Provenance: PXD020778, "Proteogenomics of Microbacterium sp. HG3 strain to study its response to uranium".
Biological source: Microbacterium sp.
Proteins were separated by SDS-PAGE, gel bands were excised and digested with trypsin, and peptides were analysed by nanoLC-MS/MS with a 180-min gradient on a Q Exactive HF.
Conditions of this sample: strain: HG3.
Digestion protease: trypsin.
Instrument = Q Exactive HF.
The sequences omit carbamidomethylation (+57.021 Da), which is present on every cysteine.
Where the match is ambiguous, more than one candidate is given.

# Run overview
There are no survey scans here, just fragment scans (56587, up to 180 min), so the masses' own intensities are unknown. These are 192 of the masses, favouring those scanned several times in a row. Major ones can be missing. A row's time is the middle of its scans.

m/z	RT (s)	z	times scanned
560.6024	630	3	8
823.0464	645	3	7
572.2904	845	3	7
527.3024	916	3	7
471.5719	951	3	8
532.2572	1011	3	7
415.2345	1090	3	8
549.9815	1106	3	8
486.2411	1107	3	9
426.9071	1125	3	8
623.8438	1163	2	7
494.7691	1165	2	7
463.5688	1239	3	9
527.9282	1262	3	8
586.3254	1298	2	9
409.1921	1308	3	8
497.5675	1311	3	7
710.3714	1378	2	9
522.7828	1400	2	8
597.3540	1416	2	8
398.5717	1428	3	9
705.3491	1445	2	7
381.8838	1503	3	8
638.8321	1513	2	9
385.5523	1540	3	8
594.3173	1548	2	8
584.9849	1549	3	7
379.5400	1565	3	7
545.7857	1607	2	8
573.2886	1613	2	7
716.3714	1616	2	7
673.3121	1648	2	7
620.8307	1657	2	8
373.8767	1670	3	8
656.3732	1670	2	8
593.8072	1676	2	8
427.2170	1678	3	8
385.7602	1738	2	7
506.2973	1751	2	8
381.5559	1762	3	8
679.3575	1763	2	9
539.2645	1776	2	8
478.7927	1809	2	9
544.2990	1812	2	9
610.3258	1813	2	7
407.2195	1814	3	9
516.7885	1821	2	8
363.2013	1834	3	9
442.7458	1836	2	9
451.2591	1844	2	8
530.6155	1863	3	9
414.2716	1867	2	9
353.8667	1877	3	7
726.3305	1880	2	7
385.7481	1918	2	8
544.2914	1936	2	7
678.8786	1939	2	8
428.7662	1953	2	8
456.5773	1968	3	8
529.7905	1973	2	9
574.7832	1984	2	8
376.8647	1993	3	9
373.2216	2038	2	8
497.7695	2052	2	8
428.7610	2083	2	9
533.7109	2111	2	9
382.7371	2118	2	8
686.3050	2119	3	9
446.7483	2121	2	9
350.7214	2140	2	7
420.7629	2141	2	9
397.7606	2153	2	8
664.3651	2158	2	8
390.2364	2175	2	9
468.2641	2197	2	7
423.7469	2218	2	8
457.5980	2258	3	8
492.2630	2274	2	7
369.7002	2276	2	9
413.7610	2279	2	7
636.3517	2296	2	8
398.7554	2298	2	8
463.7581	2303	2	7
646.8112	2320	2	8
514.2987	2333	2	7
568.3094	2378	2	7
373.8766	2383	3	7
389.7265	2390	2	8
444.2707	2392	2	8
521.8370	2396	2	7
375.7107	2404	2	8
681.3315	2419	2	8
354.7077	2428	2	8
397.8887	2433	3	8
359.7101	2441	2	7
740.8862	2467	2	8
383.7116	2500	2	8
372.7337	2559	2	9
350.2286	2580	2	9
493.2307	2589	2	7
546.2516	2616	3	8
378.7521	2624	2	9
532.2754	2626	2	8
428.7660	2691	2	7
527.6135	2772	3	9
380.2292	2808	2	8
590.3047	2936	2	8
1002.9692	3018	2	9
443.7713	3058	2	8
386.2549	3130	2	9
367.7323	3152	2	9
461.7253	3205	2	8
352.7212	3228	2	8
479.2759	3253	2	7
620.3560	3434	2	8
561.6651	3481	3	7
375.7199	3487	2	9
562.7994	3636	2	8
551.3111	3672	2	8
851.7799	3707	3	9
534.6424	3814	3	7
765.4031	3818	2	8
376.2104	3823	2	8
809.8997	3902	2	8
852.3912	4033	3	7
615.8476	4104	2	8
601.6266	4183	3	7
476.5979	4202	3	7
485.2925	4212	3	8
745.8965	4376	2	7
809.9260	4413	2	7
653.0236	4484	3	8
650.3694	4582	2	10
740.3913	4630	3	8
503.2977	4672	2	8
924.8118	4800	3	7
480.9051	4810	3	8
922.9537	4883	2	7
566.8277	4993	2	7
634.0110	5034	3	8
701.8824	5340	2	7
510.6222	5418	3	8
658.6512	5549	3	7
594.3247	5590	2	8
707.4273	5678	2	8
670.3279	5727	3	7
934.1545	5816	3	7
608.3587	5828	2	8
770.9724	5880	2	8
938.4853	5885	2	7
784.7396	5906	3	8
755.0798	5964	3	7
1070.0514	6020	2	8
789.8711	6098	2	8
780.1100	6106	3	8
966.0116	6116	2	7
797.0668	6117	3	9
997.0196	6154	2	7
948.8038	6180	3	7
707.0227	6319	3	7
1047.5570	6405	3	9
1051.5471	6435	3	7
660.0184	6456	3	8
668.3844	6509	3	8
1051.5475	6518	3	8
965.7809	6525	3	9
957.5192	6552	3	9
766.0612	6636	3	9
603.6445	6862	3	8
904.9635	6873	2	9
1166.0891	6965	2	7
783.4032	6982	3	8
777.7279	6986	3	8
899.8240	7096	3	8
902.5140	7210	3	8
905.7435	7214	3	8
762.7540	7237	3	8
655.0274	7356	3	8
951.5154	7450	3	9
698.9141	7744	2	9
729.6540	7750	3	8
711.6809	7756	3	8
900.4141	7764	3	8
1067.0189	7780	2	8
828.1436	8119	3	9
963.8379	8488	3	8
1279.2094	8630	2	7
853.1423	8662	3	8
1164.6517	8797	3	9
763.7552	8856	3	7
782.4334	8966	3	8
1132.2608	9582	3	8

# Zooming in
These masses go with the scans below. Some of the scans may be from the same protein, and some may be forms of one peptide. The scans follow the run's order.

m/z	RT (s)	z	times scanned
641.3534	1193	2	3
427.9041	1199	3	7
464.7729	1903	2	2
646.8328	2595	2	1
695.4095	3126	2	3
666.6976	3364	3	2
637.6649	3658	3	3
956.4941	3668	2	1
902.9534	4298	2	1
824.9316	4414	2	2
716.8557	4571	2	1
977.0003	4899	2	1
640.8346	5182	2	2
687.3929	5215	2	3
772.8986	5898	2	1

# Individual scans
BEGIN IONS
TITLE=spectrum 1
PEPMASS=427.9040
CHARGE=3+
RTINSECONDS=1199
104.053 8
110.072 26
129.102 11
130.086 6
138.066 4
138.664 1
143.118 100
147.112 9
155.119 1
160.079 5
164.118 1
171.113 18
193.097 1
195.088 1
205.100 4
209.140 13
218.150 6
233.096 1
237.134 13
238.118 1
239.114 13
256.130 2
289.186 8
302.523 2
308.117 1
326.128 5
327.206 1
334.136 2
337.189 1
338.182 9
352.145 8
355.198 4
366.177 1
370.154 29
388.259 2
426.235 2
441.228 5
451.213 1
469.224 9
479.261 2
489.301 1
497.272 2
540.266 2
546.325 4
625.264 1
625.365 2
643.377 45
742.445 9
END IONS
Leading candidate: AVMTHVPGTVAAK
Chance of being right: 99%
Identified fragments:
y1+: 147.11
y2+: 218.15
y3+: 289.19
y4+: 388.26
y5+: 489.30
y6+: 546.33
y7+: 643.38
y8+: 742.45
b2+: 171.11
b5+: 540.27
b10++: 497.27
y1-H2O+: 129.10
y1-NH3+: 130.09
y7-H2O+: 625.37
a2+: 143.12
int MT-CO: 205.10
int HV-CO: 209.14
int MT: 233.10
int HV: 237.13
int PGT-H2O: 238.12
int TH: 239.11
int PGT: 256.13
int THV: 338.18
int MTH-H2O: 352.15
int VPGT: 355.20
int MTH: 370.15
int PGTVA: 426.24
int VMTH: 469.22
Imm-M: 104.05
Imm-H: 110.07

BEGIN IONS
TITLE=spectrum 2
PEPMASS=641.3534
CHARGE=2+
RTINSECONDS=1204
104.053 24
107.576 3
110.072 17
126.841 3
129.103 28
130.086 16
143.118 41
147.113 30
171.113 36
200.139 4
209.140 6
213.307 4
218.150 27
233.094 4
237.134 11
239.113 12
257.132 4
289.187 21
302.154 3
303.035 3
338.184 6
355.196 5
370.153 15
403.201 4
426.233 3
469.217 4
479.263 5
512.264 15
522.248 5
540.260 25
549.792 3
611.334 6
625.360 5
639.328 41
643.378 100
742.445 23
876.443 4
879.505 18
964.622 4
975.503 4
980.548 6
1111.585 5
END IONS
Same neutral mass as scan 1, at another charge and at about the same time. The peaks in common include that scan's b2+, b5+, y1+, y2+, y3+, y7+ and y8+.
Leading candidate: AVMTHVPGTVAAK
Chance of being right: 99%
Identified fragments:
y1+: 147.11
y2+: 218.15
y3+: 289.19
y7+: 643.38
y8+: 742.45
y9+: 879.51
y10+: 980.55
y11+: 1111.59
b2+: 171.11
b3+: 302.15
b4+: 403.20
b5+: 540.26
b6+: 639.33
y1-H2O+: 129.10
y1-NH3+: 130.09
y2-H2O+: 200.14
b5-H2O+: 522.25
b9-H2O+: 876.44
b10-H2O+: 975.50
a2+: 143.12
a5+: 512.26
a6+: 611.33
int HV-CO: 209.14
int MT: 233.09
int HV: 237.13
int TH: 239.11
int THV: 338.18
int VPGT: 355.20
int MTH: 370.15
int PGTVA: 426.23
Imm-M: 104.05
Imm-H: 110.07

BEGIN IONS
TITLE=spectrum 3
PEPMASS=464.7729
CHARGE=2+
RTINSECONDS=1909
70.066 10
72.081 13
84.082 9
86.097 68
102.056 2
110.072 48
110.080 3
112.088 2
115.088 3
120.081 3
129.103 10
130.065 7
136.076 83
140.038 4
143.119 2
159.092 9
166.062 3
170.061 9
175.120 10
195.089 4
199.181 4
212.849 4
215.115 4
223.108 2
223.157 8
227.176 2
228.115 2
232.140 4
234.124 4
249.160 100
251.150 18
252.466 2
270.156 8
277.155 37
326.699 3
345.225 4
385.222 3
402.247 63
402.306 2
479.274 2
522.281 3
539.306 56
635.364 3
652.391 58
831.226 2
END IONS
Leading candidate: YILHGLGR
Chance of being right: 99%
Identified fragments:
y1+: 175.12
y2+: 232.14
y3+: 345.23
y4+: 402.25
y5+: 539.31
y5++: 270.16
y6+: 652.39
y6++: 326.70
b2+: 277.16
y2-NH3+: 215.12
y4-NH3+: 385.22
y5-NH3+: 522.28
y6-NH3+: 635.36
a2+: 249.16
int HG: 195.09
int IL-CO: 199.18
int LH-CO: 223.16
int IL: 227.18
int LH: 251.15
Imm-L/I: 86.10
Imm-H: 110.07
Imm-R-NH3: 112.09
Imm-Y: 136.08

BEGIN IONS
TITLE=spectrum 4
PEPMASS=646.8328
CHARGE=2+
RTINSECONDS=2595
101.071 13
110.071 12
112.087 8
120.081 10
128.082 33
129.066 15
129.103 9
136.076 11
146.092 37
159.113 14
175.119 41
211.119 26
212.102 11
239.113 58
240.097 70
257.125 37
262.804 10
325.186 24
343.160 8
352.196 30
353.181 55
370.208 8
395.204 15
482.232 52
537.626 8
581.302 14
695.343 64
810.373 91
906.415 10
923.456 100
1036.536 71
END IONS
Leading candidate: QQILDNVSGYR
Chance of being right: 99%
Identified fragments:
y1+: 175.12
y3+: 395.20
y4+: 482.23
y5+: 581.30
y6+: 695.34
y7+: 810.37
y8+: 923.46
y9+: 1036.54
b2+: 257.13
b3+: 370.21
b2-H2O+: 239.11
b2-NH3+: 240.10
b3-H2O+: 352.20
b3-NH3+: 353.18
a1+: 101.07
int LDN: 343.16
Imm-R-NH3: 112.09
Imm-Y: 136.08

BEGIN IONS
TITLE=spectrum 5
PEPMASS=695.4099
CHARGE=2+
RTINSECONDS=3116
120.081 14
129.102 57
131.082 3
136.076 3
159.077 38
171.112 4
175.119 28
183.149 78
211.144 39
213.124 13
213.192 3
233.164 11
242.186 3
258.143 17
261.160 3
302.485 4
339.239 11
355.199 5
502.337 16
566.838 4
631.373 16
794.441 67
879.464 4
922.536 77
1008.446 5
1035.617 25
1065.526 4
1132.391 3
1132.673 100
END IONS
Leading candidate: TGVPIKYETILR
Chance of being right: 99%
Identified fragments:
y1+: 175.12
y4+: 502.34
y5+: 631.37
y6+: 794.44
y7+: 922.54
y8+: 1035.62
y9+: 1132.67
y9++: 566.84
b2+: 159.08
b3+: 258.14
b4+: 355.20
a2+: 131.08
int PI-CO: 183.15
int PI: 211.14
int IK: 242.19
int PIK: 339.24
Imm-Y: 136.08

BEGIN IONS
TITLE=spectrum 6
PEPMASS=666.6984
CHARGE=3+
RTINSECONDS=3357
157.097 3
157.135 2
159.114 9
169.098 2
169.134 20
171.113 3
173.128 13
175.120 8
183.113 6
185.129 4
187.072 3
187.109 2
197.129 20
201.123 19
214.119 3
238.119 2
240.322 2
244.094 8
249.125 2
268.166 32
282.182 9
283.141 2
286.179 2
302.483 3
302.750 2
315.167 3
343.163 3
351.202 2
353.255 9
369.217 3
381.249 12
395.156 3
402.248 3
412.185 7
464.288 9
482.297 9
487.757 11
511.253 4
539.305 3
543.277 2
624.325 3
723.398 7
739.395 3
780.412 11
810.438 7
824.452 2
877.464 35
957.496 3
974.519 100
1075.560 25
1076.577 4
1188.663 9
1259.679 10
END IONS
Leading candidate: LSVGGEPVALTPPGPSHGGLR
Chance of being right: 80%
Next best: LSIGGDPVALTPPGPSHGGLR (10%)
More than one peptide fits the precursor and some of the fragments.
Identified fragments (top candidate):
y1+: 175.12
y4+: 402.25
y5+: 539.31
y7+: 723.40
y8+: 780.41
y9+: 877.46
y10+: 974.52
y10++: 487.76
y11+: 1075.56
y12+: 1188.66
y13+: 1259.68
b2+: 201.12
b6+: 543.28
b8+: 739.40
b9+: 810.44
y10-NH3+: 957.50
b2-H2O+: 183.11
b3-H2O+: 282.18
a2+: 173.13
int VG: 157.10
int AL-CO: 157.14
int SV-CO: 159.11
int SV-H2O: 169.10
int PV-CO: 169.13
int VA: 171.11
int AL: 185.13
int GE: 187.07
int SV: 187.11
int PV: 197.13
int VGG: 214.12
int GGE: 244.09
int PVA: 268.17
int ALT: 286.18
int VGGE: 343.16
int PVAL: 381.25
int PVALT: 482.30

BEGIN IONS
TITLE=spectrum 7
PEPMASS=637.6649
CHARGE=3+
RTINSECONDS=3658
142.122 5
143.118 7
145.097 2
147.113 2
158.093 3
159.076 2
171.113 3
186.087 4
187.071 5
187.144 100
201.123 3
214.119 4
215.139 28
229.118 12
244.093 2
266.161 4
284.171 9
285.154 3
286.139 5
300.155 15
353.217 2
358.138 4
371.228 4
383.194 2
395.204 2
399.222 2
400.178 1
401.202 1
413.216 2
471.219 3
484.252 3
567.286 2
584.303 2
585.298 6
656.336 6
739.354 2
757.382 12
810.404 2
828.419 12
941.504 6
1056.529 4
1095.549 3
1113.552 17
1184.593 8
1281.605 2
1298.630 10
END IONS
Leading candidate: TIIDAVNAGDLATATAEHK
Chance of being right: 99%
Identified fragments:
y1+: 147.11
y2+: 284.17
y3+: 413.22
y4+: 484.25
y5+: 585.30
y6+: 656.34
y7+: 757.38
y8+: 828.42
y9+: 941.50
y10+: 1056.53
y11+: 1113.55
y12+: 1184.59
y13+: 1298.63
b2+: 215.14
y2-H2O+: 266.16
y3-H2O+: 395.20
y5-H2O+: 567.29
y8-H2O+: 810.40
y11-H2O+: 1095.55
y13-NH3+: 1281.61
a2+: 187.14
int AV-CO: 143.12
int NA-CO: 158.09
int DA-CO: 159.08
int AV: 171.11
int NA: 186.09
int DA: 187.07
int ID-CO: 201.12
int VN: 214.12
int ID: 229.12
int AGD: 244.09
int AVN: 285.15
int DAV: 286.14
int IDA: 300.16
int NAGD: 358.14
int IDAV: 399.22
int DLAT: 401.20

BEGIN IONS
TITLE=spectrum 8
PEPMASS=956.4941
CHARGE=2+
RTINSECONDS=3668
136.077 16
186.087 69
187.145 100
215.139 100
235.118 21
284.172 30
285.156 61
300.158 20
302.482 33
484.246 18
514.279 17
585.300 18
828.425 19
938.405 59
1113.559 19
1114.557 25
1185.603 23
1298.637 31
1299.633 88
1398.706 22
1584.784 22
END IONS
Leading candidate: TIIDAVNAGDLATATAEHK via the M+1 peak
Chance of being right: 85%
Identified fragments:
y2+: 284.17
y5+: 585.30
y8+: 828.43
y11+: 1113.56
y13+: 1298.64
b2+: 215.14
a2+: 187.15
int NA: 186.09
int AVN: 285.16
int IDA: 300.16
y11+ iso1: 1114.56
y13+ iso1: 1299.63

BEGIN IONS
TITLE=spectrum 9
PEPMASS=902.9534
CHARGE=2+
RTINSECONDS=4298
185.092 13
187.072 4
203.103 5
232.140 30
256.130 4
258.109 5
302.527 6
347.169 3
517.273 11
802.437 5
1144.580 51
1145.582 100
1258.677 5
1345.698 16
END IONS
Leading candidate: TTAGESLPNMTAIGLDGR via the M+1 peak
Chance of being right: 90%
Identified fragments:
y2+: 232.14
y3+: 347.17
y5+: 517.27
y8+: 802.44
y11+: 1144.58
b2+: 203.10
b2-H2O+: 185.09
b3-H2O+: 256.13
int GE: 187.07
int AGE: 258.11
y11+ iso1: 1145.58

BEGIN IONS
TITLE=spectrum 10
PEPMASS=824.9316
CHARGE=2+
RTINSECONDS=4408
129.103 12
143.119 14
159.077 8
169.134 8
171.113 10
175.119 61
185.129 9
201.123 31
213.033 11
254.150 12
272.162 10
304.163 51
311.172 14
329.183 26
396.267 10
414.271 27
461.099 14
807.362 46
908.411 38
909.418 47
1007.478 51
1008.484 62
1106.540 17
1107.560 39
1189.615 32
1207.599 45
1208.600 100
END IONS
Leading candidate: GLTGITVVTPSGFDER
Chance of being right: 99%
Identified fragments:
y1+: 175.12
y2+: 304.16
y7+: 807.36
y8+: 908.41
y9+: 1007.48
y10+: 1106.54
y11+: 1207.60
b2+: 171.11
b3+: 272.16
b4+: 329.18
b3-H2O+: 254.15
b4-H2O+: 311.17
a2+: 143.12
int TG: 159.08
int TV: 201.12
y9+ iso1: 1008.48

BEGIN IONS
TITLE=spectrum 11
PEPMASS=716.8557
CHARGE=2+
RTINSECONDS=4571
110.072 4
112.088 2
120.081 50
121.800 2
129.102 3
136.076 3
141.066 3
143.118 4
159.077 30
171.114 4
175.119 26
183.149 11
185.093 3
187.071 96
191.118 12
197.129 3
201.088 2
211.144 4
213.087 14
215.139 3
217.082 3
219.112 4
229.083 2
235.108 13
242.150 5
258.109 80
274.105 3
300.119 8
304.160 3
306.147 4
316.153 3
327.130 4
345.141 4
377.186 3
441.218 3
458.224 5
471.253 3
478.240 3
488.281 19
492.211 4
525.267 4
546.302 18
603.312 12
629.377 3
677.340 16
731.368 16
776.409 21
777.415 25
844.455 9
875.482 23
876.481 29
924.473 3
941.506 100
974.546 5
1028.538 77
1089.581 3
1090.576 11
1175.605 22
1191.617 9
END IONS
Leading candidate: DAAFSPLQDAIER
Chance of being right: 99%
Identified fragments:
y1+: 175.12
y2+: 304.16
y4+: 488.28
y5+: 603.31
y6+: 731.37
y7+: 844.46
y8+: 941.51
y8++: 471.25
y9+: 1028.54
y10+: 1175.61
b2+: 187.07
b3+: 258.11
b5+: 492.21
y8-NH3+: 924.47
a2+: 159.08
int PL-CO: 183.15
int SP: 185.09
int AF-CO: 191.12
int PL: 211.14
int AF: 219.11
int FS: 235.11
int AFS: 306.15
int PLQDA: 525.27
Imm-R-NH3: 112.09
Imm-F: 120.08
Another precursor seems to contribute: AGLTDVVVMGSNLR [z=2] - b3+ 242.15, b5+ 458.22, y5+ 546.30, y6+ 677.34, y7+ 776.41, y8+ 875.48, y9+ 974.55

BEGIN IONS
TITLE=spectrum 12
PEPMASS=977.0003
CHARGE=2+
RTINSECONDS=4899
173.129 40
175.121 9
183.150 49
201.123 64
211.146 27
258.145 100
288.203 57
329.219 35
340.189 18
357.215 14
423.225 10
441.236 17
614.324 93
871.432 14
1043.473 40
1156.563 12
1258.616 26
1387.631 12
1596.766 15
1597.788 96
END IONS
Leading candidate: SLGVPIETIGDAADPNDLR
Chance of being right: 99%
Identified fragments:
y1+: 175.12
y2+: 288.20
y5+: 614.32
y8+: 871.43
y10+: 1043.47
y11+: 1156.56
y15+: 1596.77
b2+: 201.12
b3+: 258.15
b4+: 357.22
a2+: 173.13
a4+: 329.22
int PI-CO: 183.15
int PI: 211.15
int PIE: 340.19
int PIET: 441.24

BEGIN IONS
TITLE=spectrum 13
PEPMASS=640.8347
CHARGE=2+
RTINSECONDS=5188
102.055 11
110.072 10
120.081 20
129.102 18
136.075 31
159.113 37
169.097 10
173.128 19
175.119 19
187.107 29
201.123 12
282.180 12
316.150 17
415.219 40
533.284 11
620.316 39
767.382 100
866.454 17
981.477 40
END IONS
Leading candidate: VSLDVFSFNPR
Chance of being right: 99%
Identified fragments:
y1+: 175.12
y4+: 533.28
y5+: 620.32
y6+: 767.38
y7+: 866.45
y8+: 981.48
b2+: 187.11
b4+: 415.22
b2-H2O+: 169.10
b3-H2O+: 282.18
a2+: 159.11
int SL-CO: 173.13
int SL: 201.12
int SLD: 316.15
Imm-F: 120.08

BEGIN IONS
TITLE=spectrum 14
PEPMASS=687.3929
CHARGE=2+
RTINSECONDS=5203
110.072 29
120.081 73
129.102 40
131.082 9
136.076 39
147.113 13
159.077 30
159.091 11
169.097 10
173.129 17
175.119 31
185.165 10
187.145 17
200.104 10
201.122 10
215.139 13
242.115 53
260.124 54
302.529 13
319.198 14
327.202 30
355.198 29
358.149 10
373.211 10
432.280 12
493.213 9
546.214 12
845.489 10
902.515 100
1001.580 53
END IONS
Leading candidate: TGTLVGWNLLTAK
Chance of being right: 99%
Identified fragments:
y1+: 147.11
y3+: 319.20
y4+: 432.28
y7+: 845.49
y8+: 902.52
y9+: 1001.58
b2+: 159.08
b3+: 260.12
b4+: 373.21
y1-H2O+: 129.10
y2-NH3+: 201.12
b3-H2O+: 242.12
b4-H2O+: 355.20
a2+: 131.08
int TL-CO: 187.15
int TL: 215.14
int GWN: 358.15
Imm-W: 159.09

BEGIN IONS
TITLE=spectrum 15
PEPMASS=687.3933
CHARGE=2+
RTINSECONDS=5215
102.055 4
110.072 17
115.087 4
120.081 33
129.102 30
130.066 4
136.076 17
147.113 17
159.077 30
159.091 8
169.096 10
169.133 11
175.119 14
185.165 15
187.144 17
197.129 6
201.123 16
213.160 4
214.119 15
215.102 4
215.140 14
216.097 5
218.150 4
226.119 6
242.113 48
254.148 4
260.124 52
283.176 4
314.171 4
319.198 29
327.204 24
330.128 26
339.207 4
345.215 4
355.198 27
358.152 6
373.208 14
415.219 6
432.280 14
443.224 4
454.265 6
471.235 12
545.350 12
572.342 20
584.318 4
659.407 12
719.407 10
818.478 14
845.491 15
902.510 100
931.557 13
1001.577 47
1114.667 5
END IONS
The same precursor as scan 14 and at about the same time. Shared peaks include scan 14's b3+, b4+, y1+, y3+, y4+, y7+, y8+ and y9+.
Leading candidate: TGTLVGWNLLTAK
Chance of being right: 99%
Identified fragments:
y1+: 147.11
y2+: 218.15
y3+: 319.20
y4+: 432.28
y6+: 659.41
y7+: 845.49
y8+: 902.51
y9+: 1001.58
y10+: 1114.67
b2+: 159.08
b3+: 260.12
b4+: 373.21
y1-H2O+: 129.10
y2-NH3+: 201.12
b3-H2O+: 242.11
b4-H2O+: 355.20
b5-H2O+: 454.27
a4+: 345.22
int LV-CO: 185.17
int TL-CO: 187.14
int TL-H2O: 197.13
int LV: 213.16
int TL: 215.14
int GWN: 358.15
int GWNL: 471.24
Imm-W: 159.09
Another precursor seems to contribute: VDDIIVFPQLSK [z=2] - b2+ 215.10, b3+ 330.13, y5+ 572.34, y6+ 719.41, y7+ 818.48, y8+ 931.56

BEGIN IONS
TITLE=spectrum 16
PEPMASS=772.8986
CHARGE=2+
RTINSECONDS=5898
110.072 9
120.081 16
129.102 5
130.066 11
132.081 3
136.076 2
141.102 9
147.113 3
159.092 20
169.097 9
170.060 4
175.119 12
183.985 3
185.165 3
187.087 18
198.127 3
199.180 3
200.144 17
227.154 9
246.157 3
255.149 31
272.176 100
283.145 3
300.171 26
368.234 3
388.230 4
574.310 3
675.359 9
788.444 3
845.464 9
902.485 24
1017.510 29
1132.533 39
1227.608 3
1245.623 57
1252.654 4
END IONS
Leading candidate: WILDN[+0.9840]GGLTWAAAR
Chance of being right: 99%
Identified fragments:
y1+: 175.12
y2+: 246.16
y4+: 388.23
y5+: 574.31
y6+: 675.36
y7+: 788.44
y8+: 845.46
y9+: 902.49
y10+: 1017.51
y11+: 1132.53
y12+: 1245.62
b2+: 300.17
y12-H2O+: 1227.61
a2+: 272.18
Imm-W: 159.09

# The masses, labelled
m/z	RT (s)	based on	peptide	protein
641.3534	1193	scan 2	AVMTHVPGTVAAK	dapA
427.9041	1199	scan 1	AVMTHVPGTVAAK	dapA
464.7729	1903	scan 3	YILHGLGR	dapA
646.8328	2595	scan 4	QQILDNVSGYR	WYL domain-containing protein (A0AAJ5VE97)
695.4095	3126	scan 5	TGVPIKYETILR	dapA
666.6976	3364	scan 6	LSVGGEPVALTPPGPSHGGLR (uncertain)	-
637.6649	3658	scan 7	TIIDAVNAGDLATATAEHK	dapA
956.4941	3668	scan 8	TIIDAVNAGDLATATAEHK via the M+1 peak	dapA
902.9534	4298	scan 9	TTAGESLPNMTAIGLDGR via the M+1 peak	-
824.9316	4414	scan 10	GLTGITVVTPSGFDER	Peptidase S11 D-alanyl-D-alanine carboxypeptidase A N-terminal domain-containing protein (A0A4Y4BC15)
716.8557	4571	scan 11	DAAFSPLQDAIER	WYL domain-containing protein (A0AAJ5VE97)
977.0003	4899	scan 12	SLGVPIETIGDAADPNDLR	WYL domain-containing protein (A0AAJ5VE97)
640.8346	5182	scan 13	VSLDVFSFNPR	-
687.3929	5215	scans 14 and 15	TGTLVGWNLLTAK	Peptidase S11 D-alanyl-D-alanine carboxypeptidase A N-terminal domain-containing protein (A0A4Y4BC15)
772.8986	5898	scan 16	WILDN[+0.9840]GGLTWAAAR	-

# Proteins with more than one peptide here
- Scans 1, 2, 3, 5, 7 and 8: 4 peptides of 4-hydroxy-tetrahydrodipicolinate synthase (dapA, A0ACD4B237, Microbacterium maritypicum). These scans cover residues 145-156, 220-238 and 246-266 of its 325 residues.
- Scans 4, 11 and 12: 3 peptides of WYL domain-containing protein (PWF71_08445, A0AAJ5VE97, Microbacterium maritypicum). These scans cover residues 28-38, 63-81 and 153-165 of its 330 residues.
- Scans 10, 14 and 15: 2 peptides of Peptidase S11 D-alanyl-D-alanine carboxypeptidase A N-terminal domain-containing protein (MLI01_23380, A0A4Y4BC15, Microbacterium maritypicum). These scans cover residues 341-356 and 411-423 of its 567 residues.